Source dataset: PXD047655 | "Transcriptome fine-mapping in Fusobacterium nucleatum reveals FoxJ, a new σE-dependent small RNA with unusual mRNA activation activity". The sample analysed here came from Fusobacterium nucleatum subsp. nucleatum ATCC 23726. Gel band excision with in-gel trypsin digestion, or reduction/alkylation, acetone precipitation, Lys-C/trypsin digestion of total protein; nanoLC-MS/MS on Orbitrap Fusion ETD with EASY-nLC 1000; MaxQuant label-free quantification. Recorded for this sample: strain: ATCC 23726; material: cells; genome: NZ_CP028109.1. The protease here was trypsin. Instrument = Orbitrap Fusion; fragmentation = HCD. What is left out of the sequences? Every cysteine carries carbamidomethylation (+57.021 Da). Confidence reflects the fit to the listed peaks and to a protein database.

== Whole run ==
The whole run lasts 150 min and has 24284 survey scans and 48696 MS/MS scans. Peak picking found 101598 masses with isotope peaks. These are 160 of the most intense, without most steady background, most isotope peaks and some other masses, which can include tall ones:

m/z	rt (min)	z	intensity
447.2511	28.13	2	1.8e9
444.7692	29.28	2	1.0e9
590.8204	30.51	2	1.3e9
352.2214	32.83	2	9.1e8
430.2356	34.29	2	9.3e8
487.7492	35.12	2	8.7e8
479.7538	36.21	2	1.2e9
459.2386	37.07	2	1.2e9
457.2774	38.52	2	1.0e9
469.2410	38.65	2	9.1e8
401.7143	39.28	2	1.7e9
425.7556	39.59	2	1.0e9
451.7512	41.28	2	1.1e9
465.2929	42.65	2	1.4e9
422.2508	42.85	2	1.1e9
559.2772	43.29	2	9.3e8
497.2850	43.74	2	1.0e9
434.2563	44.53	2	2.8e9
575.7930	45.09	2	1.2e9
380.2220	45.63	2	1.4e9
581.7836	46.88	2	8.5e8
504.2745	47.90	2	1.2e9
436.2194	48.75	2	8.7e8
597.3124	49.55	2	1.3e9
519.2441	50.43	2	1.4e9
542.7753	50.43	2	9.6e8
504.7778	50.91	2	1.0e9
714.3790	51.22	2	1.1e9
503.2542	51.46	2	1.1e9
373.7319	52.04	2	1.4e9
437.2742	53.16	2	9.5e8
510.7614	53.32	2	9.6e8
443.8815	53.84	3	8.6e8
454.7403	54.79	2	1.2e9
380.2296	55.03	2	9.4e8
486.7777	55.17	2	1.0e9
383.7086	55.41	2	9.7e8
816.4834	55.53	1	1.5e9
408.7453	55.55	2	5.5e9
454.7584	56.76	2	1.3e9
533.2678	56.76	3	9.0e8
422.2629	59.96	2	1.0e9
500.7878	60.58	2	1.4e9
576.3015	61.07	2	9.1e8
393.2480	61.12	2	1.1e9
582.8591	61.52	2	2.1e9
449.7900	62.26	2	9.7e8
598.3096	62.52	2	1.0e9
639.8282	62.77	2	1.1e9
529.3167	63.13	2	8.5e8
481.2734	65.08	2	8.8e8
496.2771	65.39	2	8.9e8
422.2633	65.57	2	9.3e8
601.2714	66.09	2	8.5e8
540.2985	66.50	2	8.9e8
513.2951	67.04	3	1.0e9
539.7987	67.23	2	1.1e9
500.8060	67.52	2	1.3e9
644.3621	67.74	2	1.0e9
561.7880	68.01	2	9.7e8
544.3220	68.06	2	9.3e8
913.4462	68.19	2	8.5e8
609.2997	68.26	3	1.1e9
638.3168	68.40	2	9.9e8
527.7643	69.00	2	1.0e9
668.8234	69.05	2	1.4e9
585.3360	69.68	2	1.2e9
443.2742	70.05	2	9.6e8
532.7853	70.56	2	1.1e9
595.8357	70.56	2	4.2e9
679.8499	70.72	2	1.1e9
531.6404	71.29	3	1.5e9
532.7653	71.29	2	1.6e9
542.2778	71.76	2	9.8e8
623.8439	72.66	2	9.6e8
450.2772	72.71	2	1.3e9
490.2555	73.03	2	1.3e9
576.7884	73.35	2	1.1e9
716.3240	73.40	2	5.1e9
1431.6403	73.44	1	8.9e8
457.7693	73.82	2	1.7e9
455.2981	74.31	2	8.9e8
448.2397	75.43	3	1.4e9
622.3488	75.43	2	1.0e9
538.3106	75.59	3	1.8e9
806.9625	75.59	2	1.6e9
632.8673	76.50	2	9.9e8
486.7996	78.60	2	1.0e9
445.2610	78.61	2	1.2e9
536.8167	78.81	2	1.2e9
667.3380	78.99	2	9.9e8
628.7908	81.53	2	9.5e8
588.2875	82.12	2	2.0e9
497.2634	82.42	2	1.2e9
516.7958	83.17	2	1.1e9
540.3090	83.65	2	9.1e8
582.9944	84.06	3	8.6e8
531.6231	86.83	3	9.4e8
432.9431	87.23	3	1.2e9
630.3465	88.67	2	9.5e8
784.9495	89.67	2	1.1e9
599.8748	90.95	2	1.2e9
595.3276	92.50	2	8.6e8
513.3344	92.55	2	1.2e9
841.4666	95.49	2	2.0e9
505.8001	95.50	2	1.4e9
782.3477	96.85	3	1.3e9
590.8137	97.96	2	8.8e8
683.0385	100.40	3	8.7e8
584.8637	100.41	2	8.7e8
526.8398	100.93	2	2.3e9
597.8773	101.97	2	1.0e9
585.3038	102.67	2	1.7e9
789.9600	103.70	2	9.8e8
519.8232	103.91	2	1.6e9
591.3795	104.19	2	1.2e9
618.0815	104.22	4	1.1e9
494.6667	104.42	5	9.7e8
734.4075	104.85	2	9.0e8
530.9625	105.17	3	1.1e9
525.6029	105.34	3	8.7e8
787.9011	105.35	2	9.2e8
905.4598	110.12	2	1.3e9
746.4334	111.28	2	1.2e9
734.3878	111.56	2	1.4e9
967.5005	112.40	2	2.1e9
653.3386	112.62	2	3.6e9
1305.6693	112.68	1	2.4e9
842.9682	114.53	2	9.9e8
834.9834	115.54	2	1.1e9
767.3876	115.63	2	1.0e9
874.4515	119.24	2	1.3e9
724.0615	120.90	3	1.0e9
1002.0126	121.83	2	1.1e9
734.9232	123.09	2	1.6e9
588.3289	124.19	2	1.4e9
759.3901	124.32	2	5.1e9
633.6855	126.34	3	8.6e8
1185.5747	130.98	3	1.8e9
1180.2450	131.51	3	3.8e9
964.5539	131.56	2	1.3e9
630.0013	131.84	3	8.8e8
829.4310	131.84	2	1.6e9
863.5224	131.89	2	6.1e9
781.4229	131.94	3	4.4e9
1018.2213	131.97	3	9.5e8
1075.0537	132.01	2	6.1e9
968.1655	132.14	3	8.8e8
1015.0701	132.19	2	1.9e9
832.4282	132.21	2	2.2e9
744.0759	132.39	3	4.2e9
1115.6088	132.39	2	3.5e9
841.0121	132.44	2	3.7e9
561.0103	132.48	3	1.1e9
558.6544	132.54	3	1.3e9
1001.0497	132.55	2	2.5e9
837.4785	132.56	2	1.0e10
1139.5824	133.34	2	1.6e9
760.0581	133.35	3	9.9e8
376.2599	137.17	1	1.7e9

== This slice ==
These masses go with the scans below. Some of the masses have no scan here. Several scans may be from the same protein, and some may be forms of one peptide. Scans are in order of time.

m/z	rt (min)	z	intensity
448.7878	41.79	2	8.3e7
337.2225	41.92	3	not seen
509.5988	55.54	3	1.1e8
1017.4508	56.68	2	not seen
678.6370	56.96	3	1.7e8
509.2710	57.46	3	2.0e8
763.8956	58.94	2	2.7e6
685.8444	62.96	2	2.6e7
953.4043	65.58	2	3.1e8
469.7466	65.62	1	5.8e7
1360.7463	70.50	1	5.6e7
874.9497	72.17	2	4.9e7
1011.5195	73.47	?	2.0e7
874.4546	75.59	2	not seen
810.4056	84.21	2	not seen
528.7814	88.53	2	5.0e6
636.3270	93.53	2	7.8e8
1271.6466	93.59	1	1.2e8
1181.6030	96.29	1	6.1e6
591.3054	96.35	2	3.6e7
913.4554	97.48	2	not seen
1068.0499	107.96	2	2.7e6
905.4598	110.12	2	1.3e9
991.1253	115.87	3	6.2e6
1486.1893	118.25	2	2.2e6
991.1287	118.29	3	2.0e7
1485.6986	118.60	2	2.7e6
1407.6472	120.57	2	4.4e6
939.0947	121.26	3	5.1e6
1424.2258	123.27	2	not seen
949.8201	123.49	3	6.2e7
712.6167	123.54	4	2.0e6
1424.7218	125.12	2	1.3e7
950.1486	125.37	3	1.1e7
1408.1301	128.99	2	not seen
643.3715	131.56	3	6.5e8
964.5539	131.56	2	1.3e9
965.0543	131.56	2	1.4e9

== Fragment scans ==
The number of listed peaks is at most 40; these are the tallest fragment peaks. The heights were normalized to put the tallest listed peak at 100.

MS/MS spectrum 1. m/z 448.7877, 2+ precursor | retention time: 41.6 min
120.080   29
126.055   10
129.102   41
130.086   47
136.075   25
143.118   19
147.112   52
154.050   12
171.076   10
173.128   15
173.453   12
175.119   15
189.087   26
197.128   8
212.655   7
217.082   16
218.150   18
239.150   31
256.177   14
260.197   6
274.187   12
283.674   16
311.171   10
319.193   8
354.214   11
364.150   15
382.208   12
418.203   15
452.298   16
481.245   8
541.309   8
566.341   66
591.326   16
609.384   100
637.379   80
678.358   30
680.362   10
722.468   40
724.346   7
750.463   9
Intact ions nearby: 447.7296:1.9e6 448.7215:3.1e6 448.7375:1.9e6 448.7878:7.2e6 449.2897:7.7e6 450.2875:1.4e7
Assignment: VRPVNAIK (confident, 98%)
Protein: Pyruvate synthase (nifJ, D5RD18)
Fragment ions: a6 = 609.384; b6 = 637.379; b5 = 566.341; y1 = 147.112; y1-NH3 = 130.086; y1-H2O = 129.102; a7 = 722.468; b2-NH3 = 239.150; b5 2+ = 283.674; b4 = 452.298; b2 = 256.177; internal PVNA = 382.208; internal PVN = 311.171; b7 = 750.463; b6 2+ = 319.193; y2 = 260.197

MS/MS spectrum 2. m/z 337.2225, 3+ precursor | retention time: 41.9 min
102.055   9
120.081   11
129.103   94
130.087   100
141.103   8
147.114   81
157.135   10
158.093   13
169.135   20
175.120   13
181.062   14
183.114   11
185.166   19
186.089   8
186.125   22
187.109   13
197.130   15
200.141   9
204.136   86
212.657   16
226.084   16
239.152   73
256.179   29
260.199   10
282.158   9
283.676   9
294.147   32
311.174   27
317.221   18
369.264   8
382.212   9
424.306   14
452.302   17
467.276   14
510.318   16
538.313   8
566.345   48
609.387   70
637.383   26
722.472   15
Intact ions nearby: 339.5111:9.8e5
Compared with scan 1, this peptide measures about 113.08 Da heavier. Recurring here: scan 1's y1 and y2. Shifted by that mass: that scan's b2 to 369.264 (b3 here).
Assignment: IVRPVNAIK (fairly confident, 90%)
Protein: Pyruvate synthase (nifJ, D5RD18)
Fragment ions: y1-NH3 = 130.087; y1-H2O = 129.103; y1 = 147.114; internal PVN = 311.174; a2 = 185.166; internal VRPV = 452.302; internal RPVN = 467.276; y2 = 260.199; internal PVNA = 382.212; b3 = 369.264

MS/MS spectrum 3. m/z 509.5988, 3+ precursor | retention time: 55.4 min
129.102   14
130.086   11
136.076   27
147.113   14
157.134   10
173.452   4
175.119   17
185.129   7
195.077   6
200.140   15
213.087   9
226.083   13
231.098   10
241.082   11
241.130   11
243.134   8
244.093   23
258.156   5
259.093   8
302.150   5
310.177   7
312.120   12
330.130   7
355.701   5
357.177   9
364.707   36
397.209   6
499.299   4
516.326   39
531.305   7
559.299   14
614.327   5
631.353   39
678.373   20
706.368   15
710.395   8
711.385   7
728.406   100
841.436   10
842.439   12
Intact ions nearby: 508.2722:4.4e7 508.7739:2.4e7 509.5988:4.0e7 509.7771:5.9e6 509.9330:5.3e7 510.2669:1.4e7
Assignment: EEAIENIPN(+0.98)NVKR (tentative, 50%) or EEALENIPN(+0.98)NVKR (tentative, 50%)
These differ only by I and L, which have the same mass.
Protein: Pyruvate synthase (nifJ, D5RD18)
Fragment ions for the first candidate: y6 = 728.406; y5 = 631.353; y4 = 516.326; y6 2+ = 364.707; internal EN = 244.093; y1 = 175.119; internal EN-H2O = 226.083; b3-H2O = 312.120; b2-H2O = 241.082; a2 = 231.098; internal AI-CO = 157.134; internal IEN = 357.177; internal PN(+0.98) = 213.087; internal IE = 243.134; b2 = 259.093; b3 = 330.130; internal AI = 185.129; y6-NH3 = 711.385; y5-NH3 = 614.327; y4-NH3 = 499.299

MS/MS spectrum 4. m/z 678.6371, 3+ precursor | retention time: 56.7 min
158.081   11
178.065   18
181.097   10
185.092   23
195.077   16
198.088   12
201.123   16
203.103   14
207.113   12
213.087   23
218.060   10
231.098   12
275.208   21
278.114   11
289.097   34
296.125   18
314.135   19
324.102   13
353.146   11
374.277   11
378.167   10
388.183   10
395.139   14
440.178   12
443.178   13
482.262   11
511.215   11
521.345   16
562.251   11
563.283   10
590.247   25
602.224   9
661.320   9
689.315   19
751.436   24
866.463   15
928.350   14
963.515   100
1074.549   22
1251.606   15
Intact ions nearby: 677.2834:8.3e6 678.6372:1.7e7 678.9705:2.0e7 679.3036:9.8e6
Assignment: ETTGCAYCQPDTEFVKK (confident, 99%)
Protein: Pyruvate synthase (nifJ, D5RD18)
Fragment ions: y8 = 963.515; internal CQ = 289.097; internal PDTEF = 590.247; y6 = 751.436; b2-H2O = 213.087; y9-NH3 = 1074.549; y2 = 275.208; b3-H2O = 314.135; internal PDTEFV = 689.315; y4 = 521.345; y7 = 866.463; y10 = 1251.606; internal CAY = 395.139; a2 = 203.103; internal PDTE = 443.178; internal YC = 324.102; b2 = 231.098; y3 = 374.277; y8 2+ = 482.262; internal TEF = 378.167; internal GC = 218.060; b6-H2O = 602.224

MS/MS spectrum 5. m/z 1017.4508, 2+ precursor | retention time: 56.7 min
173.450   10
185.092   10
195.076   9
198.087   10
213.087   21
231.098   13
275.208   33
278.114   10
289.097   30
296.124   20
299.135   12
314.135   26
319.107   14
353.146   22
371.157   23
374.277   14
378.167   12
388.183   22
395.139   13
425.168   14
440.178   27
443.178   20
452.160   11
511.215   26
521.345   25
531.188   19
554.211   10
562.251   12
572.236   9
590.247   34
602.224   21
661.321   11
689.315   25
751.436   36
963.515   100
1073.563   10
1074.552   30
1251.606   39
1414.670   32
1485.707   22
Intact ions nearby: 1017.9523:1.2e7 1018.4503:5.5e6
Same neutral mass as scan 4, at another charge and at about the same time. The peaks in common include that scan's b2, y2, y3, y4, y6, y8 and y10.
Assignment: ETTGCAYCQPDTEFVKK (confident, 99%)
Protein: Pyruvate synthase (nifJ, D5RD18)
Fragment ions: y8 = 963.515; y10 = 1251.606; y6 = 751.436; internal PDTEF = 590.247; y2 = 275.208; y11 = 1414.670; y9-NH3 = 1074.552; internal CQ = 289.097; b3-H2O = 314.135; internal PDTEFV = 689.315; y4 = 521.345; b4-H2O = 371.157; y12 = 1485.707; b6-H2O = 602.224; b2-H2O = 213.087; internal PDTE = 443.178; b5-H2O = 531.188; y3 = 374.277; internal TGC = 319.107; b2 = 231.098; internal CAY = 395.139; internal TEF = 378.167; internal YCQ = 452.160; y9-H2O = 1073.563

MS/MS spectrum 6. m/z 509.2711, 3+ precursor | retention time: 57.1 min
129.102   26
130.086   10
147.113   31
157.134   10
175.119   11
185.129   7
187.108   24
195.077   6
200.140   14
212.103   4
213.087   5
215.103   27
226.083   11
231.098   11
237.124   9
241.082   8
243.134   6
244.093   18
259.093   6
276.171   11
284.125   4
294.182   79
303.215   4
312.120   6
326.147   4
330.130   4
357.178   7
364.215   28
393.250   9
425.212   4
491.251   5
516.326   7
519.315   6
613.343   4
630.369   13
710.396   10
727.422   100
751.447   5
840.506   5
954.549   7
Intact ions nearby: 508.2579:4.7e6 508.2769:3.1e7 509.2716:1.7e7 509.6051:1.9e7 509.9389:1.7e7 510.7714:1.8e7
Assignment: EEAIENIPNNVKR (tentative, 50%) or EEALENIPNNVKR (tentative, 50%)
These differ only by I and L, which have the same mass.
Protein: Pyruvate synthase (nifJ, D5RD18)
Fragment ions for the first candidate: y6 = 727.422; y6 2+ = 364.215; y5 = 630.369; a2 = 231.098; y1 = 175.119; y6-NH3 = 710.396; b2-H2O = 241.082; internal IEN = 357.178; y8 = 954.549; y4 = 516.326; b3-H2O = 312.120; b2 = 259.093; y7 = 840.506; b3 = 330.130; y5-NH3 = 613.343; internal PNN = 326.147; internal PNNV = 425.212; y2 = 303.215

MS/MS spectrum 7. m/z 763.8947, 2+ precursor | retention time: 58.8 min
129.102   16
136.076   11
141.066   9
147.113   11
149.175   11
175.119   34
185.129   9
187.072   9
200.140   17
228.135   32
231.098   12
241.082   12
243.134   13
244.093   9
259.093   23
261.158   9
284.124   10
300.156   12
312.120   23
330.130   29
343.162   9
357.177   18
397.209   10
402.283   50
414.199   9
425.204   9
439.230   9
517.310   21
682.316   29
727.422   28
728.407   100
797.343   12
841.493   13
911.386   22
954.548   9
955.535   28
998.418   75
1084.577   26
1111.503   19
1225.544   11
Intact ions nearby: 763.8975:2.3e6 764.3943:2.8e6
Assignment: EEAIENIPNN(+0.98)VKR (tentative, 50%) or EEALENIPNN(+0.98)VKR (tentative, 50%)
These differ only by I and L, which have the same mass.
Protein: Pyruvate synthase (nifJ, D5RD18)
Fragment ions for the first candidate: y6 = 728.407; y3 = 402.283; y1 = 175.119; internal NI = 228.135; b3 = 330.130; y8 = 955.535; y9 = 1084.577; b2 = 259.093; b3-H2O = 312.120; y4 = 517.310; internal IEN = 357.177; internal NI-CO = 200.140; y7 = 841.493; internal IE = 243.134; b2-H2O = 241.082; a2 = 231.098; internal EN = 244.093; internal NIPN = 439.230; b4-H2O = 425.204; internal AI = 185.129

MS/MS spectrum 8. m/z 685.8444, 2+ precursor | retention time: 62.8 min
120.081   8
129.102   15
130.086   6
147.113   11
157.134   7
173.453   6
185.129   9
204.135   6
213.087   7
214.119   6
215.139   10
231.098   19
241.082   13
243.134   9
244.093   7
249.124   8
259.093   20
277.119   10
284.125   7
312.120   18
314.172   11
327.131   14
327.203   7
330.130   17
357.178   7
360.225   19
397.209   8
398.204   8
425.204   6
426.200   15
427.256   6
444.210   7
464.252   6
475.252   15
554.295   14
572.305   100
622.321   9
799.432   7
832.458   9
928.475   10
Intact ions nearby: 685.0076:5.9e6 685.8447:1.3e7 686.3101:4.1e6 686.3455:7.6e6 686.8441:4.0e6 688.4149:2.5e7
Assignment: EEAIENIPN(+0.98)NVK (tentative, 50%) or EEALENIPN(+0.98)NVK (tentative, 50%)
These differ only by I and L, which have the same mass.
Protein: Pyruvate synthase (nifJ, D5RD18)
Fragment ions for the first candidate: y5 = 572.305; b2 = 259.093; y3 = 360.225; a2 = 231.098; b3-H2O = 312.120; b3 = 330.130; y4 = 475.252; internal PN(+0.98)NV = 426.200; y1-H2O = 129.102; internal PN(+0.98)N = 327.131; b2-H2O = 241.082; y1 = 147.113; internal EAI = 314.172; y8 = 928.475; internal IE-CO = 215.139; internal IE = 243.134; internal AI = 185.129; y7 = 799.432; internal AI-CO = 157.134; internal IEN = 357.178; internal PN(+0.98) = 213.087; internal EN = 244.093; b4-H2O = 425.204; internal NV = 214.119; y1-NH3 = 130.086

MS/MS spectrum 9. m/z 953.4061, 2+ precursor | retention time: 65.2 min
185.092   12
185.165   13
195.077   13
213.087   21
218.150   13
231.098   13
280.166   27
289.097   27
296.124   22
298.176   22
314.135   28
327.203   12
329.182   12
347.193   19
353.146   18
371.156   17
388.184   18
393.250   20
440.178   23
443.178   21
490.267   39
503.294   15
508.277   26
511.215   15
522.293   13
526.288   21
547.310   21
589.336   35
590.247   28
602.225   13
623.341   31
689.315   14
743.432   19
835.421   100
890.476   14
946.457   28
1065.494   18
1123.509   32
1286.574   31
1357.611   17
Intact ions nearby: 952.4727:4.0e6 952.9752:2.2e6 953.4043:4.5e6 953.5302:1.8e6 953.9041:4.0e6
Against scan 5, the neutral mass is about 128.09 Da lighter. The peaks in common include scan 5's b2. Shifted by that mass: scan 5's y4 to 393.250 (y3 here), y6 to 623.341 (y5 here), y8 to 835.421 (y7 here), y10 to 1123.509 (y9 here), y11 to 1286.574 (y10 here).
Assignment: ETTGCAYCQPDTEFVK (confident, 99%)
Protein: Pyruvate synthase (nifJ, D5RD18)
Fragment ions: y7 = 835.421; y9 = 1123.509; y10 = 1286.574; y5 = 623.341; internal PDTEF = 590.247; y8-NH3 = 946.457; b3-H2O = 314.135; internal CQ = 289.097; internal PDTE = 443.178; b2-H2O = 213.087; y3 = 393.250; y11 = 1357.611; b4-H2O = 371.156; internal PDTEFV = 689.315; b6-H2O = 602.225; y4 = 522.293; b2 = 231.098

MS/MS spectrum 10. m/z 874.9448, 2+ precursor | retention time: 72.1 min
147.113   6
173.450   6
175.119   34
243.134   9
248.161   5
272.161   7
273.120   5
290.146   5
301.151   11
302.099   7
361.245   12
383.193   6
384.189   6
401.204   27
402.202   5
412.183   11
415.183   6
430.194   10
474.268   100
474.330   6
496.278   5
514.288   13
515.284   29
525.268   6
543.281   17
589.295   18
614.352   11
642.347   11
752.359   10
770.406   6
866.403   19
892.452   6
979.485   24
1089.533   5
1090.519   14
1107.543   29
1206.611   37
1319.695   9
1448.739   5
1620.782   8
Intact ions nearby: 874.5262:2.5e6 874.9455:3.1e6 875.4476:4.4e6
Assignment: KGDEIVQLNYN(+0.98)AIDR (confident, 99%)
Protein: Pyruvate synthase (nifJ, D5RD18)
Fragment ions: y4 = 474.268; y10 = 1206.611; y1 = 175.119; a5 = 515.284; y9 = 1107.543; y8 = 979.485; y7 = 866.403; y5 = 589.295; b5 = 543.281; y9-NH3 = 1090.519; b6 = 642.347; a6 = 614.352; b4-H2O = 412.183; b3 = 301.151; y6 = 752.359; b4 = 430.194; internal EI = 243.134; y11 = 1319.695; y14 = 1620.782; internal GDE = 302.099; internal GDEI = 415.183; b5-H2O = 525.268; b7 = 770.406; y2-NH3 = 273.120; a4 = 402.202; y2 = 290.146; y12 = 1448.739; y9-H2O = 1089.533

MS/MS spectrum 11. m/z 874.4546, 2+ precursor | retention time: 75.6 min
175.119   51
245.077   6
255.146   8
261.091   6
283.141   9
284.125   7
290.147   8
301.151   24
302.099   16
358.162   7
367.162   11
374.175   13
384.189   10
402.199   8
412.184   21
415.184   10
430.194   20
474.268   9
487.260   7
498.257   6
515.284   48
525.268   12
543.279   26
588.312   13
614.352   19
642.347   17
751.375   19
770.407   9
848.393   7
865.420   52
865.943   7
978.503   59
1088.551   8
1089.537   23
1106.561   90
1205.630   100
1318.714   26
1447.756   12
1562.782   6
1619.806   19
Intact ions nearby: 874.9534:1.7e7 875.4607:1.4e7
Compared with scan 10, the neutral mass is about 0.98 Da lighter. Recurring here: scan 10's b3, b4, b5, b6, b7, y1, y2 and y4. Shifted by that mass: scan 10's y5 to 588.312, y6 to 751.375, y7 to 865.420, y8 to 978.503, y9 to 1106.561.
Assignment: KGDEIVQLNYNAIDR (confident, 99%)
Protein: Pyruvate synthase (nifJ, D5RD18)
Fragment ions: y10 = 1205.630; y9 = 1106.561; y8 = 978.503; y7 = 865.420; y1 = 175.119; a5 = 515.284; b5 = 543.279; y11 = 1318.714; b3 = 301.151; y9-NH3 = 1089.537; b4-H2O = 412.184; b4 = 430.194; a6 = 614.352; y6 = 751.375; y14 = 1619.806; b6 = 642.347; internal GDE = 302.099; y5 = 588.312; b5-H2O = 525.268; y12 = 1447.756; internal GDEI = 415.184; b7 = 770.407; b3-H2O = 283.141; y4 = 474.268; y2 = 290.147; y9-H2O = 1088.551; a4 = 402.199; p-NH3 2+ = 865.943; internal DEI = 358.162; b3-NH3 = 284.125; y7-NH3 = 848.393; y13 = 1562.782; internal DE = 245.077

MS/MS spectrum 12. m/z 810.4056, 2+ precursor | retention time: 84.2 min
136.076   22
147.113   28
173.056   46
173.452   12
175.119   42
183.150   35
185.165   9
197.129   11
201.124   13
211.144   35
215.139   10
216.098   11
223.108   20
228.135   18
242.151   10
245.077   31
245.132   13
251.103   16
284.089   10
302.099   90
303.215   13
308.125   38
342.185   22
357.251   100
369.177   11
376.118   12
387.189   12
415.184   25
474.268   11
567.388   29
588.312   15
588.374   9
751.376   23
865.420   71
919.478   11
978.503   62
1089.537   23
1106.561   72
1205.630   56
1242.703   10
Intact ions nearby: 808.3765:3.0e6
Against scan 11, the neutral mass is about 128.10 Da lighter. Shared peaks include that scan's y1, y4, y5, y6, y7, y8, y9 and y10. Shifted by that mass: that scan's b3 to 173.056 (b2 here), b4 to 302.099 (b3 here), b5 to 415.184 (b4 here).
Assignment: GDEIVQLNYNAIDR (confident, 99%)
Protein: Pyruvate synthase (nifJ, D5RD18)
Fragment ions: b3 = 302.099; y9 = 1106.561; y7 = 865.420; y8 = 978.503; y10 = 1205.630; b2 = 173.056; y1 = 175.119; internal DE = 245.077; b4 = 415.184; y9-NH3 = 1089.537; y6 = 751.376; imm Y = 136.076; internal VQ = 228.135; y5 = 588.312; a4 = 387.189; y4 = 474.268; internal QL = 242.151; b3-H2O = 284.089

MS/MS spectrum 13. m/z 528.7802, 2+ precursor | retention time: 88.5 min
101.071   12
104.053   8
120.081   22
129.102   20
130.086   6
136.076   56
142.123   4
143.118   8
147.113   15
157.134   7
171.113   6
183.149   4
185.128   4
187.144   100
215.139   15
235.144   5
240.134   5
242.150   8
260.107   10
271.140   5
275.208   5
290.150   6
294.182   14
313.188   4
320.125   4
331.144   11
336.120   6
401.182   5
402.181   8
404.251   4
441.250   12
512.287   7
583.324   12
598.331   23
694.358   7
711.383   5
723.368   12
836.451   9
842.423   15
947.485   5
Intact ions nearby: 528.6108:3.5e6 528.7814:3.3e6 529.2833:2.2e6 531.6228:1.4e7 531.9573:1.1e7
Assignment: TIMQAAFFK (confident, 99%)
Protein: Pyruvate synthase (nifJ, D5RD18)
Fragment ions: a2 = 187.144; imm F = 120.081; y1-H2O = 129.102; y7 = 842.423; b2 = 215.139; y1 = 147.113; y2 = 294.182; y5 = 583.324; y3 = 441.250; imm Q = 101.071; internal MQA = 331.144; internal MQ = 260.107; imm M = 104.053; internal MQAA = 402.181; y4 = 512.287; y6-NH3 = 694.358; y1-NH3 = 130.086; internal AAF = 290.150; y6 = 711.383; internal QAA = 271.140

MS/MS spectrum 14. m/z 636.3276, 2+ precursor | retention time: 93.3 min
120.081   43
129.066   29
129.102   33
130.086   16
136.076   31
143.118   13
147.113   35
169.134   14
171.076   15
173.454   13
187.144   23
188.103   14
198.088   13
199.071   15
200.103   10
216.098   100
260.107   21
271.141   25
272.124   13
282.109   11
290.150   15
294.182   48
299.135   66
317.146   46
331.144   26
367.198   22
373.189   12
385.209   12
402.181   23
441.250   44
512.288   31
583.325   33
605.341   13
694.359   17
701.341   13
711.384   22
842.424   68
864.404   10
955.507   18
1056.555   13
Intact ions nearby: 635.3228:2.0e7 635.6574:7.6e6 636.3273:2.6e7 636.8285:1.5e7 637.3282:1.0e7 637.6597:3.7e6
Relative to scan 13, this peptide measures about 215.09 Da heavier. Recurring here: that scan's y1, y2, y3, y4, y5, y6 and y7.
Assignment: TNTIMQAAFFK (confident, 99%)
Protein: Pyruvate synthase (nifJ, D5RD18)
Fragment ions: b2 = 216.098; y7 = 842.424; b3-H2O = 299.135; y2 = 294.182; b3 = 317.146; y3 = 441.250; imm F = 120.081; y1 = 147.113; y5 = 583.325; y1-H2O = 129.102; y4 = 512.288; internal MQA = 331.144; internal QAA = 271.141; internal MQAA = 402.181; y6 = 711.384; internal MQ = 260.107; y8 = 955.507; y6-NH3 = 694.359; y1-NH3 = 130.086; internal AAF = 290.150; b2-NH3 = 199.071; a2 = 188.103; b2-H2O = 198.088; y9 = 1056.555; internal IMQ = 373.189; internal QA = 200.103

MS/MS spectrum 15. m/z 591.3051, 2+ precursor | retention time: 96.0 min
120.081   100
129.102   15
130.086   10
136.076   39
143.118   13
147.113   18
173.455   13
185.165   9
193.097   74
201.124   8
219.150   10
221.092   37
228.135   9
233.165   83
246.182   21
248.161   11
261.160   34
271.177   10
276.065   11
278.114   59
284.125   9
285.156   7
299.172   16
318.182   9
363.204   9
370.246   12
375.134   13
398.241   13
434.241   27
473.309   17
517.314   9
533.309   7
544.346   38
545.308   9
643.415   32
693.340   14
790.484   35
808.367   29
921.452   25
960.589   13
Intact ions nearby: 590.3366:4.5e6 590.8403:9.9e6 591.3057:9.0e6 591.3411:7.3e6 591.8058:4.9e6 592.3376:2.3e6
Assignment: FLLN(+0.98)CVWTK (confident, 99%)
Protein: Pyruvate synthase (nifJ, D5RD18)
Fragment ions: imm F = 120.081; a2 = 233.165; b2 = 261.160; y6 = 808.367; y3 = 434.241; y7 = 921.452; y1 = 147.113; y1-H2O = 129.102; y5 = 693.340; internal N(+0.98)CV = 375.134; y2 = 248.161; y1-NH3 = 130.086; y4 = 533.309

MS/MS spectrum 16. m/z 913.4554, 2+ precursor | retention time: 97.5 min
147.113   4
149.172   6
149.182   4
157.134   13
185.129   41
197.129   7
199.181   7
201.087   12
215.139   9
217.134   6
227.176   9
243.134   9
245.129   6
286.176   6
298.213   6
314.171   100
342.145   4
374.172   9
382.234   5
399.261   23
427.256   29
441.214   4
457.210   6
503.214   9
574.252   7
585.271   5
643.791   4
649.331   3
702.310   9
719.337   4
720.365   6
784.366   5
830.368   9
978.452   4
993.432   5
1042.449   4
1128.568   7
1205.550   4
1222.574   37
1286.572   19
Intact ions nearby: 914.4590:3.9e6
Assignment: LAEIIPFEEAQQYM(+15.99)K (confident, 99%)
Protein: Pyruvate synthase (nifJ, D5RD18)
Fragment ions: b3 = 314.171; b2 = 185.129; y10-CH4SO = 1222.574; b4 = 427.256; a4 = 399.261; y10 = 1286.572; a2 = 157.134; internal AE = 201.087; internal PFEE = 503.214; internal PFEEAQ = 702.310; internal EI-CO = 215.139; internal PFE = 374.172; internal EI = 243.134; internal II = 227.176; internal PFEEA = 574.252; internal II-CO = 199.181; y3 = 457.210; internal PF-CO = 217.134; internal PF = 245.129; y6-CH4SO = 720.365; a3 = 286.176; y6 = 784.366; y4 = 585.271; y1 = 147.113; y10 2+ = 643.791; y8 = 1042.449; y8-CH4SO = 978.452; y5-CH4SO = 649.331

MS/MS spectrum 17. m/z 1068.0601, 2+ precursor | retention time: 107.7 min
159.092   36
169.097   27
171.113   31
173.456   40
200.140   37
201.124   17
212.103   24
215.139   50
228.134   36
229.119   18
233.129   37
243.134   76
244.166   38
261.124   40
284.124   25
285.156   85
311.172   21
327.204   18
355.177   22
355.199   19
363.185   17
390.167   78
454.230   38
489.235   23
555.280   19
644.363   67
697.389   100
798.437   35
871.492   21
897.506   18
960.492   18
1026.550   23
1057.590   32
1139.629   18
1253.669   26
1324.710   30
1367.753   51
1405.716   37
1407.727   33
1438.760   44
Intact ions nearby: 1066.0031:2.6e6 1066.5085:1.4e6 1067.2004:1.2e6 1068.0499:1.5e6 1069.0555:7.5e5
Assignment: IEVDPAWANLEVTPLNEPK (confident, 99%)
Protein: Pyruvate synthase (nifJ, D5RD18)
Fragment ions: y6 = 697.389; b2 = 243.134; a2 = 215.139; internal PLNE = 454.230; y2 = 244.166; imm W = 159.092; y7 = 798.437; y12 = 1324.710; y11 = 1253.669; internal DPA = 284.124; y9 = 1026.550; internal PAW = 355.177; y3-H2O = 355.199; y10 = 1139.629; y8 = 897.506

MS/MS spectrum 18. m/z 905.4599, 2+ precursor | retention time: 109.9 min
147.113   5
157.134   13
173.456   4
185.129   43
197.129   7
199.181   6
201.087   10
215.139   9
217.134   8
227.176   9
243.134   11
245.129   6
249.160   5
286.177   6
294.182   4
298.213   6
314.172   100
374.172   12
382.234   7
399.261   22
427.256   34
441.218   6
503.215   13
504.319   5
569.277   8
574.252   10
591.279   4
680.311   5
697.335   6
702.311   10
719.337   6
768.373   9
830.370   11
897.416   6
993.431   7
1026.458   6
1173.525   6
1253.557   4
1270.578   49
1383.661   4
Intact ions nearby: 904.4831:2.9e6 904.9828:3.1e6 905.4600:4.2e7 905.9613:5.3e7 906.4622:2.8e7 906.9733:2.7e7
Against scan 16, this peptide measures about 15.99 Da lighter. Shared peaks include scan 16's b2, b3, b4 and y1. Shifted by that mass: that scan's y3 to 441.218, y4 to 569.277, y6 to 768.373, y8 to 1026.458, y10 to 1270.578.
Assignment: LAEIIPFEEAQQYMK (confident, 99%)
Protein: Pyruvate synthase (nifJ, D5RD18)
Fragment ions: b3 = 314.172; y10 = 1270.578; b2 = 185.129; b4 = 427.256; a4 = 399.261; internal PFEE = 503.215; a2 = 157.134; internal PFE = 374.172; internal EI = 243.134; internal AE = 201.087; internal PFEEAQ = 702.311; internal PFEEA = 574.252; internal II = 227.176; y6 = 768.373; internal EI-CO = 215.139; internal PF-CO = 217.134; y4 = 569.277; internal PF = 245.129; a3 = 286.177; y5 = 697.335; y7 = 897.416; internal II-CO = 199.181; y8 = 1026.458; y9 = 1173.525; y3 = 441.218; y5-NH3 = 680.311; y1 = 147.113; y10-NH3 = 1253.557; y11 = 1383.661

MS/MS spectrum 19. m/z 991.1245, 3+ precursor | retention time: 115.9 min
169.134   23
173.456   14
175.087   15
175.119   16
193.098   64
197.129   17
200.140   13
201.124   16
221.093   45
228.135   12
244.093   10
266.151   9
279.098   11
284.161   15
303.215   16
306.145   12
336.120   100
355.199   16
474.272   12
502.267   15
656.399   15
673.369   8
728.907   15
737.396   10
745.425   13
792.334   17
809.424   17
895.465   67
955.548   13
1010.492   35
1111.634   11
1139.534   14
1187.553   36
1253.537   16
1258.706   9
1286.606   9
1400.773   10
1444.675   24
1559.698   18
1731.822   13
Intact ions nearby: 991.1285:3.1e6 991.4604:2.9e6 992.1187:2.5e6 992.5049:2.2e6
Assignment: GYDLPVSAFLGYEDGTFEN(+0.98)GTSAFEKR (fairly confident, 90%)
Protein: Pyruvate synthase (nifJ, D5RD18)
Fragment ions: b3 = 336.120; y8 = 895.465; a2 = 193.098; b2 = 221.093; y9 = 1010.492; y13 = 1444.675; internal PV-CO = 169.134; y14 = 1559.698; internal PV = 197.129; y2 = 303.215; internal PVSA = 355.199; y1 = 175.119; internal PVSAF = 502.267; internal PVS = 284.161; y10 = 1139.534; internal SAF = 306.145; internal YD = 279.098; y6 = 737.396; y11 = 1286.606; internal PVS-H2O = 266.151

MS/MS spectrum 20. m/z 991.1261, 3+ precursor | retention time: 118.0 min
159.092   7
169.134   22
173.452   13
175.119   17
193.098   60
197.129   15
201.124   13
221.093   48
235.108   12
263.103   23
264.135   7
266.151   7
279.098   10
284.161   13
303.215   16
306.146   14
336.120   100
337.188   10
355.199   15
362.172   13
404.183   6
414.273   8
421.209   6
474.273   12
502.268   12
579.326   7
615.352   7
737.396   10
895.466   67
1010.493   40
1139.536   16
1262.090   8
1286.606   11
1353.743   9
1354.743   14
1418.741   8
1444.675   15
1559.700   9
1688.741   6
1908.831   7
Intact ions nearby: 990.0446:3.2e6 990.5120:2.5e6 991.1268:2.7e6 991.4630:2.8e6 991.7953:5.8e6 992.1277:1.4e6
The same precursor as scan 19, but 2 min later. Shared peaks include that scan's y2, y6, y8, y9, y10, y11, y13 and y14.
Assignment: GYDLPVSAFLGYEDGTFEN(+0.98)GTSAFEKR (confident, 99%)
Protein: Pyruvate synthase (nifJ, D5RD18)
Fragment ions: b3 = 336.120; y8 = 895.466; a2 = 193.098; b2 = 221.093; y9 = 1010.493; internal PV-CO = 169.134; y1 = 175.119; y2 = 303.215; y10 = 1139.536; y13 = 1444.675; internal PV = 197.129; internal PVSA = 355.199; internal SAF = 306.146; internal PVS = 284.161; internal PVSAF = 502.268; y11 = 1286.606; internal YD = 279.098; y6 = 737.396; y14 = 1559.700; y23 2+ = 1262.090; internal PVS-H2O = 266.151; y17 = 1908.831; internal PVSAFL = 615.352; y4 = 579.326; y15 = 1688.741

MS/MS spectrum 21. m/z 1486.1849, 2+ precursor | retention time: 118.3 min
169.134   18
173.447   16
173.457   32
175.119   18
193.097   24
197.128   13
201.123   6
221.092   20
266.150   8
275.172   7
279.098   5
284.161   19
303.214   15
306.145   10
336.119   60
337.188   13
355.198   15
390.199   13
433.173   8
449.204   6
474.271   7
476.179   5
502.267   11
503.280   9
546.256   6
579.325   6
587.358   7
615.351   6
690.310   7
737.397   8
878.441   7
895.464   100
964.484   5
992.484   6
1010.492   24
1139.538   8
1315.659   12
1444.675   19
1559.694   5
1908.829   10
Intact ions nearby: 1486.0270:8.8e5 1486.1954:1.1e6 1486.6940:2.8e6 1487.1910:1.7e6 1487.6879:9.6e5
Same neutral mass as scan 20, in a different charge state and at about the same time. Recurring here: that scan's y4, y6, y8, y9, y10, y13, y14 and y17.
Assignment: GYDLPVSAFLGYEDGTFEN(+0.98)GTSAFEKR (confident, 99%)
Protein: Pyruvate synthase (nifJ, D5RD18)
Fragment ions: y8 = 895.464; b3 = 336.119; y9 = 1010.492; a2 = 193.097; b2 = 221.092; y13 = 1444.675; internal PVS = 284.161; internal PV-CO = 169.134; y1 = 175.119; y2 = 303.214; internal PVSA = 355.198; internal PV = 197.128; internal PVSAF = 502.267; internal SAF = 306.145; y17 = 1908.829; y10 = 1139.538; internal PVS-H2O = 266.150; y6 = 737.397; y8-NH3 = 878.441; internal PVSAFL = 615.351; y4 = 579.325; y9-H2O = 992.484; b5 = 546.256; b4 = 449.204; y14 = 1559.694; internal YD = 279.098

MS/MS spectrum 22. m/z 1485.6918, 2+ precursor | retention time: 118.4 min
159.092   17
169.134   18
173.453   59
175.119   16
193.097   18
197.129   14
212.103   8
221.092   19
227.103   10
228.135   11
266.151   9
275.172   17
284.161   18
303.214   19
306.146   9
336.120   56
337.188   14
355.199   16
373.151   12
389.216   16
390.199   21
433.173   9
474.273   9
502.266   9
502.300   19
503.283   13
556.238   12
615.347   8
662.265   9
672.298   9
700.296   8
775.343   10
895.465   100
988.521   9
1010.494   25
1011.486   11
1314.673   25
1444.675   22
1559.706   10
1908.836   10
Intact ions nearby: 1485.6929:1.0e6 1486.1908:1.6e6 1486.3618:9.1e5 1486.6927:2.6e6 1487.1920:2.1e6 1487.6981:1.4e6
Against scan 19, this peptide measures about 0.98 Da lighter. Recurring here: scan 19's b2, b3, y1, y2 and y8.
Assignment: GYDLPVSAFLGYEDGTFENGTSAFEKR (tentative, 60%) or anything else (tentative, 40%)
Protein: Pyruvate synthase (nifJ, D5RD18), if the peptide is right
Fragment ions: y8 = 895.465; b3 = 336.120; y2 = 303.214; b2 = 221.092; internal PVS = 284.161; a2 = 193.097; y1 = 175.119; internal PVSA = 355.199; internal SAF = 306.146; internal PVS-H2O = 266.151; internal PVSAF = 502.266; internal PVSAFL = 615.347

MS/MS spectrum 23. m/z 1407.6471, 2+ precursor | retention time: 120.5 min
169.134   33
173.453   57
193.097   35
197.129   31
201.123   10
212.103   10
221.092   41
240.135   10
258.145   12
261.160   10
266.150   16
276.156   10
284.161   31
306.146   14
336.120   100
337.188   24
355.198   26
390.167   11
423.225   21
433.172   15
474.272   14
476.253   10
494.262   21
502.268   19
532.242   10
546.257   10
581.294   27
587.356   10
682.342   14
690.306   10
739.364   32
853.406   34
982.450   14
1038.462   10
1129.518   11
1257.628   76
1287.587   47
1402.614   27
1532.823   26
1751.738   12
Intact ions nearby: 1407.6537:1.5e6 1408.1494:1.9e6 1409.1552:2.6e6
Against scan 19, the neutral mass is about 157.07 Da lighter. Recurring here: scan 19's b2 and b3. Shifted by that mass: scan 19's y9 to 853.406 (y8 here), y10 to 982.450 (y9 here), y11 to 1129.518 (y10 here), y13 to 1287.587 (y12 here), y14 to 1402.614 (y13 here).
Assignment: GYDLPVSAFLGYEDGTFENGTSAFEK (confident, 98%)
Protein: Pyruvate synthase (nifJ, D5RD18)
Fragment ions: b3 = 336.120; y12 = 1287.587; b2 = 221.092; a2 = 193.097; y8 = 853.406; internal PV-CO = 169.134; y7 = 739.364; internal PVS = 284.161; internal PV = 197.129; y5 = 581.294; y13 = 1402.614; internal PVSA = 355.198; y4 = 494.262; y3 = 423.225; internal PVSAF = 502.268; internal PVS-H2O = 266.150; internal SAF = 306.146; y9 = 982.450; y6 = 682.342; y16 = 1751.738; y2-H2O = 258.145; y10 = 1129.518; internal FL = 261.160; b5 = 546.257; y2 = 276.156; y4-H2O = 476.253

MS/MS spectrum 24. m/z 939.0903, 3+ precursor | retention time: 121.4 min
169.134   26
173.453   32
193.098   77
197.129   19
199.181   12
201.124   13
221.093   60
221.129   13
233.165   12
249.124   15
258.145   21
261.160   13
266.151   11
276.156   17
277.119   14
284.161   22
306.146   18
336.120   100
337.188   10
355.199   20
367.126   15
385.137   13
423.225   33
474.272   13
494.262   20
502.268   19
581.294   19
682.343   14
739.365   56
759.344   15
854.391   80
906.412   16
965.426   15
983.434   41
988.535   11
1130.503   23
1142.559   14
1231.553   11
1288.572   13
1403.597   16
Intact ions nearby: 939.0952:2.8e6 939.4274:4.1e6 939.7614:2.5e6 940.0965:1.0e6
Relative to scan 23, this peptide measures about 0.97 Da heavier. Shared peaks include scan 23's b2, b3, y2, y3, y4, y5, y6 and y7. Moved by the same mass: scan 23's y8 to 854.391, y9 to 983.434, y10 to 1130.503, y12 to 1288.572, y13 to 1403.597.
Assignment: GYDLPVSAFLGYEDGTFEN(+0.98)GTSAFEK (confident, 99%)
Protein: Pyruvate synthase (nifJ, D5RD18)
Fragment ions: b3 = 336.120; y8 = 854.391; a2 = 193.098; b2 = 221.093; y7 = 739.365; y9 = 983.434; y3 = 423.225; internal PV-CO = 169.134; y10 = 1130.503; internal PVS = 284.161; y2-H2O = 258.145; internal PVSA = 355.199; y4 = 494.262; y5 = 581.294; internal PV = 197.129; internal PVSAF = 502.268; internal SAF = 306.146; y2 = 276.156; y13 = 1403.597; y9-H2O = 965.426; internal TF = 249.124; internal FE = 277.119; y6 = 682.343; internal FL = 261.160; y12 = 1288.572; internal TF-CO = 221.129; internal FL-CO = 233.165; internal PVS-H2O = 266.151; y11 = 1231.553

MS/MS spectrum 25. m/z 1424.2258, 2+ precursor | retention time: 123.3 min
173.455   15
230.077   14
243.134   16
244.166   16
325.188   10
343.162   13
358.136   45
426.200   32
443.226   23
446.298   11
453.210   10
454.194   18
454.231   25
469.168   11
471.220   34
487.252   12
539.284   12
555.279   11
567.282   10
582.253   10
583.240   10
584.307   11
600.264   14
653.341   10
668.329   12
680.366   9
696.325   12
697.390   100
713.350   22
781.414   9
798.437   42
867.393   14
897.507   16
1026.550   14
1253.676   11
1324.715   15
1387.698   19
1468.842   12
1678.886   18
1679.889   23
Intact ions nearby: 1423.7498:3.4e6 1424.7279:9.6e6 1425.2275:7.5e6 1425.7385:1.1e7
Relative to scan 17, the neutral mass is about 712.33 Da heavier. Shared peaks include scan 17's y2, y6, y7, y8, y9, y11 and y12.
Assignment: GANDIIEIEVDPAWANLEVTPLNEPK (confident, 99%)
Protein: Pyruvate synthase (nifJ, D5RD18)
Fragment ions: y6 = 697.390; b4 = 358.136; y7 = 798.437; b5 = 471.220; internal PLNE = 454.231; a5 = 443.226; y15 iso1 = 1679.889; b7 = 713.350; y15 = 1678.886; b5-NH3 = 454.194; y2 = 244.166; internal IE = 243.134; y8 = 897.507; y12 = 1324.715; internal ND = 230.077; y9 = 1026.550; internal NDI = 343.162; y4 = 487.252; b7-NH3 = 696.325; b6 = 584.307; y11 = 1253.676; b5-H2O = 453.210; internal PLN = 325.188; internal PAWANL = 653.341; b6-NH3 = 567.282; y7-NH3 = 781.414; y6-NH3 = 680.366

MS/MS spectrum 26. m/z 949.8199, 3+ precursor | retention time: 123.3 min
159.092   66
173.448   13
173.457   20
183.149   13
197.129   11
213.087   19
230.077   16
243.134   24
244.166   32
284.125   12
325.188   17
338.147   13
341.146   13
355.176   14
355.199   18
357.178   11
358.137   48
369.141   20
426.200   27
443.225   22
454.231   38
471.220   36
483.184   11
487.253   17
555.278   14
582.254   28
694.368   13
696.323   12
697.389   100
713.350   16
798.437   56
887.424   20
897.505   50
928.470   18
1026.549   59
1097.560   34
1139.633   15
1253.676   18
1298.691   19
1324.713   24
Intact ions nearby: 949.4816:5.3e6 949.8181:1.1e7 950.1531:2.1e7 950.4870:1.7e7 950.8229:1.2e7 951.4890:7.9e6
The same neutral mass as scan 25, at another charge and at about the same time. Recurring here: scan 25's y2, y4, y6, y7, y8, y9, y11 and y12.
Assignment: GANDIIEIEVDPAWANLEVTPLNEPK (fairly confident, 90%)
Protein: Pyruvate synthase (nifJ, D5RD18)
Fragment ions: y6 = 697.389; imm W = 159.092; y9 = 1026.549; y7 = 798.437; y8 = 897.505; b4 = 358.137; internal PLNE = 454.231; b5 = 471.220; y2 = 244.166; y12 = 1324.713; internal IE = 243.134; a5 = 443.225; internal DP = 213.087; y11 = 1253.676; y3-H2O = 355.199; internal PLN = 325.188; y4 = 487.253; internal ND = 230.077; b7 = 713.350; y10 = 1139.633; internal PAW = 355.176; internal NEP = 341.146; b7-NH3 = 696.323; internal DPA = 284.125; internal NLE = 357.178

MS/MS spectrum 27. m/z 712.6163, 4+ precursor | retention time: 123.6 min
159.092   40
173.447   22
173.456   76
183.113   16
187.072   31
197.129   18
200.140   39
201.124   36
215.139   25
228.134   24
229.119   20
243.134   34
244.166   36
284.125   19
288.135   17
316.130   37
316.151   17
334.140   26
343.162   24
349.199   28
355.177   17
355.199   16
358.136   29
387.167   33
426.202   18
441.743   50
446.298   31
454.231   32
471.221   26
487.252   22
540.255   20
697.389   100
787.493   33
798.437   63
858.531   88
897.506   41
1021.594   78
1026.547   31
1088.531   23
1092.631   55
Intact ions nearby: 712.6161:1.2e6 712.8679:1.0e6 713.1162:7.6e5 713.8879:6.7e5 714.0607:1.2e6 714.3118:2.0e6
Same neutral mass as scan 25, in a different charge state and at about the same time. Shared peaks include that scan's b4, b5, y2, y4, y6, y7, y8 and y9.
Assignment: GANDIIEIEVDPAWANLEVTPLNEPK (fairly confident, 90%)
Protein: Pyruvate synthase (nifJ, D5RD18)
Fragment ions: y6 = 697.389; y7 = 798.437; y8 = 897.506; imm W = 159.092; y2 = 244.166; internal PLNE = 454.231; y9 = 1026.547; b4 = 358.136; y6 2+ = 349.199; b5 = 471.221; internal NDI = 343.162; y4 = 487.252; internal PAWAN = 540.255; internal DPA = 284.125; internal PAW = 355.177; y3-H2O = 355.199
Probable second peptide in the scan: EGFAYADLISLVK [z=2] - b2 = 187.072; b3 = 334.140; y4 = 446.298; y7 = 787.493; y8 = 858.531; y9 = 1021.594; y10 = 1092.631

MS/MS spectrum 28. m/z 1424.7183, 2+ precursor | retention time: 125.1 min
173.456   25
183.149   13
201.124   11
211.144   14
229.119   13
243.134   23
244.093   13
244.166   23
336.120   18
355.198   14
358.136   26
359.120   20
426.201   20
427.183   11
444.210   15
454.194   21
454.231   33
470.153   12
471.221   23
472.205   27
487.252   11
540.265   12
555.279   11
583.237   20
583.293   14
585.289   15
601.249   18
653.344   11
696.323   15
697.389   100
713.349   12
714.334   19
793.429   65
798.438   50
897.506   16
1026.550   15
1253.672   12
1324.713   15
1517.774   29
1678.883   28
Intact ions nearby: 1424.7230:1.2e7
Against scan 26, this peptide measures about 0.98 Da heavier. The peaks in common include that scan's y2, y4, y6, y7, y8, y9, y11 and y12. Shifted by that mass: that scan's b4 to 359.120, b5 to 472.205, b7 to 714.334.
Assignment: GAN(+0.98)DIIEIEVDPAWANLEVTPLNEPK (fairly confident, 95%)
Protein: Pyruvate synthase (nifJ, D5RD18)
Fragment ions: y6 = 697.389; y7 = 798.438; internal PLNE = 454.231; y15 = 1678.883; b5 = 472.205; y2 = 244.166; internal IE = 243.134; b5-H2O = 454.194; b4 = 359.120; b7 = 714.334; y8 = 897.506; y9 = 1026.550; a5 = 444.210; y12 = 1324.713; b7-H2O = 696.323; b6 = 585.289; y3-H2O = 355.198; internal PL = 211.144; internal PL-CO = 183.149; b3 = 244.093; internal DI = 229.119; y11 = 1253.672; internal PAWANL = 653.344; internal VT = 201.124; y4 = 487.252

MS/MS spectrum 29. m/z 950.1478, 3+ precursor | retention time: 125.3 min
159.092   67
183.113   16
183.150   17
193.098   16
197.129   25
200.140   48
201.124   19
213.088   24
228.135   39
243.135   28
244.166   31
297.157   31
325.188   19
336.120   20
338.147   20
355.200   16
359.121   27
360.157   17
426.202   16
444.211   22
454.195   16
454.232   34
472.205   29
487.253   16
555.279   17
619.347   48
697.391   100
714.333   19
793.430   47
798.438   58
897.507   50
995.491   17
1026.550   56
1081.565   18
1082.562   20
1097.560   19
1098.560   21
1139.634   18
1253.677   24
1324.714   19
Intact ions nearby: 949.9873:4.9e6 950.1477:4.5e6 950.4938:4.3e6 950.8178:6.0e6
Same neutral mass as scan 28, in a different charge state and at about the same time. Recurring here: that scan's y2, y4, y6, y7, y8, y9, y11 and y12.
Assignment: GAN(+0.98)DIIEIEVDPAWANLEVTPLNEPK (fairly confident, 85%) or anything else (doubtful, 15%)
Protein: Pyruvate synthase (nifJ, D5RD18)
Fragment ions: y6 = 697.391; imm W = 159.092; y7 = 798.438; y9 = 1026.550; y8 = 897.507; internal NL-CO = 200.140; internal NL = 228.135; internal PLNE = 454.232; y2 = 244.166; b5 = 472.205; internal IE = 243.135; b4 = 359.121; y11 = 1253.677; internal DP = 213.088; a5 = 444.211; b7 = 714.333; internal PLN = 325.188; y12 = 1324.714; internal VT = 201.124; y10 = 1139.634; y4 = 487.253; internal VT-H2O = 183.113; b5-H2O = 454.195; y3-H2O = 355.200

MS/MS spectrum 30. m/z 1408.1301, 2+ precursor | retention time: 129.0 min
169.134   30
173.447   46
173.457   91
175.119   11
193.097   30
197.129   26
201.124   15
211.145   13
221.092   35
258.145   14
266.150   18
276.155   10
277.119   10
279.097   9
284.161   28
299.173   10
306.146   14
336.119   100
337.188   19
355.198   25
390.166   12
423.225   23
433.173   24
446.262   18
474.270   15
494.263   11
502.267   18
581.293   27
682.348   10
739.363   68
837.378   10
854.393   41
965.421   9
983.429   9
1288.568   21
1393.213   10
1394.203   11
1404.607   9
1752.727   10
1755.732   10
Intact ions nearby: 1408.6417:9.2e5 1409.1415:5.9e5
The same neutral mass as scan 24, in a different charge state, but 8 min later. Recurring here: that scan's y3, y4, y5, y6, y7, y8, y9 and y12.
Assignment: GYDLPVSAFLGYEDGTFEN(+0.98)GTSAFEK (fairly confident, 90%)
Protein: Pyruvate synthase (nifJ, D5RD18)
Fragment ions: b3 = 336.119; y7 = 739.363; y8 = 854.393; b2 = 221.092; internal PV-CO = 169.134; a2 = 193.097; internal PVS = 284.161; y5 = 581.293; internal PV = 197.129; internal PVSA = 355.198; y3 = 423.225; y12 = 1288.568; internal PVS-H2O = 266.150; internal PVSAF = 502.267; internal SAF = 306.146; y2-H2O = 258.145; internal LP = 211.145; y4 = 494.263; internal FE = 277.119; y2 = 276.155; y16 = 1752.727; y6 = 682.348; y9-H2O = 965.421; internal YD = 279.097; y9 = 983.429

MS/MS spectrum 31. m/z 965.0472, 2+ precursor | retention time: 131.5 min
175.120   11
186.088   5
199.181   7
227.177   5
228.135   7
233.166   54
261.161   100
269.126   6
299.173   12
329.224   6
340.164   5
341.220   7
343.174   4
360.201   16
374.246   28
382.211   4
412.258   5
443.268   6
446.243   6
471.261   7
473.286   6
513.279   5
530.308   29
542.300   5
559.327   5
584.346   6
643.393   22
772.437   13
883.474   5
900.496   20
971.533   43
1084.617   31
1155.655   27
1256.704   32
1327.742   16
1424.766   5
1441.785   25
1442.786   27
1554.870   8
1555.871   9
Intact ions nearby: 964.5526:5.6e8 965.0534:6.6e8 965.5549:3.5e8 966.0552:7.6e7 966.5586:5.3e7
Assignment: LFIINATALAQEIGLGQR as its M+1 isotope (leaning, 80%) or LFIIN(+0.98)ATALAQEIGLGQR (doubtful, 10%)
A deamidated peptide is hard to tell from a heavier isotope of the unmodified one.
Protein: Pyruvate synthase (nifJ, D5RD18)
Fragment ions for the first candidate: b2 = 261.161; a2 = 233.166; y9 = 971.533; y12 = 1256.704; y10 = 1084.617; y5 = 530.308; b3 = 374.246; y11 = 1155.655; y14 iso1 = 1442.786; y14 = 1441.785; y6 = 643.393; y8 = 900.496; y13 = 1327.742; y3 = 360.201; y7 = 772.437; internal INA = 299.173; y1 = 175.120; y15 iso1 = 1555.871; y15 = 1554.870; internal IN = 228.135; internal II-CO = 199.181; internal IIN = 341.220; b5-NH3 = 584.346; y4 = 473.286; internal NA = 186.088; y14-NH3 = 1424.766; y8-NH3 = 883.474; y5-NH3 = 513.279; internal II = 227.177; internal IINA = 412.258; y3-NH3 = 343.174

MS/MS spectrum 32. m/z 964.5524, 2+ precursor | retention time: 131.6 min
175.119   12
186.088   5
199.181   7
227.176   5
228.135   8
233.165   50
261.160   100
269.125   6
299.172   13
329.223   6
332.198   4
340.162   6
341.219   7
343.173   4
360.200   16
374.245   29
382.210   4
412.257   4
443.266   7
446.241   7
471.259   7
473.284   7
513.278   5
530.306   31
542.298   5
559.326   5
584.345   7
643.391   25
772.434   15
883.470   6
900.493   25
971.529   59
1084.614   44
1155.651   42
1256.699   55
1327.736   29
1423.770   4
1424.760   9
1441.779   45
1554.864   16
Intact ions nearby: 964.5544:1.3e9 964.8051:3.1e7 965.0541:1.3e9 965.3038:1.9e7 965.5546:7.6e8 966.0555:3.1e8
Assignment: LFIINATALAQEIGLGQR (confident, 99%)
Protein: Pyruvate synthase (nifJ, D5RD18)
Fragment ions: b2 = 261.160; y9 = 971.529; y12 = 1256.699; a2 = 233.165; y14 = 1441.779; y10 = 1084.614; y11 = 1155.651; y5 = 530.306; b3 = 374.245; y13 = 1327.736; y8 = 900.493; y6 = 643.391; y3 = 360.200; y15 = 1554.864; y7 = 772.434; internal INA = 299.172; y1 = 175.119; y14-NH3 = 1424.760; internal IN = 228.135; b5-NH3 = 584.345; internal II-CO = 199.181; internal IIN = 341.219; y4 = 473.284; y8-NH3 = 883.470; y5-NH3 = 513.278; internal II = 227.176; internal NA = 186.088; y14-H2O = 1423.770; internal IINA = 412.257; y3-NH3 = 343.173

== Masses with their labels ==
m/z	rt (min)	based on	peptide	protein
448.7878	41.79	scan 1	VRPVNAIK	nifJ
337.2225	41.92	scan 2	IVRPVNAIK	nifJ
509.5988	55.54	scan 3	EEAIENIPN(+0.98)NVKR (I or L uncertain)	nifJ
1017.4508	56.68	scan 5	ETTGCAYCQPDTEFVKK	nifJ
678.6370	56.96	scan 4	ETTGCAYCQPDTEFVKK	nifJ
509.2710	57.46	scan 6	EEAIENIPNNVKR (I or L uncertain)	nifJ
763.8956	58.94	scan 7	EEAIENIPNN(+0.98)VKR (I or L uncertain)	nifJ
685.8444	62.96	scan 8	EEAIENIPN(+0.98)NVK (I or L uncertain)	nifJ
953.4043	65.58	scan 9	ETTGCAYCQPDTEFVK	nifJ
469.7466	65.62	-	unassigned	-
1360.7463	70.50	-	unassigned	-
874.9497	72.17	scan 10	KGDEIVQLNYN(+0.98)AIDR	nifJ
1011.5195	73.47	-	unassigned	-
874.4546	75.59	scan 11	KGDEIVQLNYNAIDR	nifJ
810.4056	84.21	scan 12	GDEIVQLNYNAIDR	nifJ
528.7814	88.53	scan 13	TIMQAAFFK	nifJ
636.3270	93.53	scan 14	TNTIMQAAFFK	nifJ
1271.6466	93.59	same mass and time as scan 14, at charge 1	TNTIMQAAFFK	nifJ
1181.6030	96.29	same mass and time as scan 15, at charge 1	FLLN(+0.98)CVWTK	nifJ
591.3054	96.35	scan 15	FLLN(+0.98)CVWTK	nifJ
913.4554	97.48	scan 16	LAEIIPFEEAQQYM(+15.99)K	nifJ
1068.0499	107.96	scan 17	IEVDPAWANLEVTPLNEPK	nifJ
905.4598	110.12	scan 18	LAEIIPFEEAQQYMK	nifJ
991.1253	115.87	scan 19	GYDLPVSAFLGYEDGTFEN(+0.98)GTSAFEKR	nifJ
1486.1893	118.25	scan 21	GYDLPVSAFLGYEDGTFEN(+0.98)GTSAFEKR	nifJ
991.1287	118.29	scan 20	GYDLPVSAFLGYEDGTFEN(+0.98)GTSAFEKR	nifJ
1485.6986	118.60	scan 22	GYDLPVSAFLGYEDGTFENGTSAFEKR (uncertain)	nifJ, if the peptide is right
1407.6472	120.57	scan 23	GYDLPVSAFLGYEDGTFENGTSAFEK	nifJ
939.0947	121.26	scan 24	GYDLPVSAFLGYEDGTFEN(+0.98)GTSAFEK	nifJ
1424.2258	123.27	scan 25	GANDIIEIEVDPAWANLEVTPLNEPK	nifJ
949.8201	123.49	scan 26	GANDIIEIEVDPAWANLEVTPLNEPK	nifJ
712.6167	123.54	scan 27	GANDIIEIEVDPAWANLEVTPLNEPK	nifJ
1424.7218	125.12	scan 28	GAN(+0.98)DIIEIEVDPAWANLEVTPLNEPK	nifJ
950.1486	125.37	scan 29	GAN(+0.98)DIIEIEVDPAWANLEVTPLNEPK	nifJ
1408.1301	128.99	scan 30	GYDLPVSAFLGYEDGTFEN(+0.98)GTSAFEK	nifJ
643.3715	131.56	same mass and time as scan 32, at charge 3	LFIINATALAQEIGLGQR	nifJ
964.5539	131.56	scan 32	LFIINATALAQEIGLGQR	nifJ
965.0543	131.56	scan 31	LFIINATALAQEIGLGQR as its M+1 isotope (uncertain)	nifJ

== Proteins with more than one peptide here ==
- Scans 1, 2, 3, 4, 5, 6, 7, 8, 9, 10, 11, 12, 13, 14, 15, 16, 17, 18, 19, 20, 21, 23, 24, 25, 26, 27, 28, 29, 30, 31 and 32: 17 peptides of Pyruvate synthase (nifJ, D5RD18). These scans cover residues 509-530, 539-582 and 592-685 of its 1188 residues. Scan 22 may belong here too.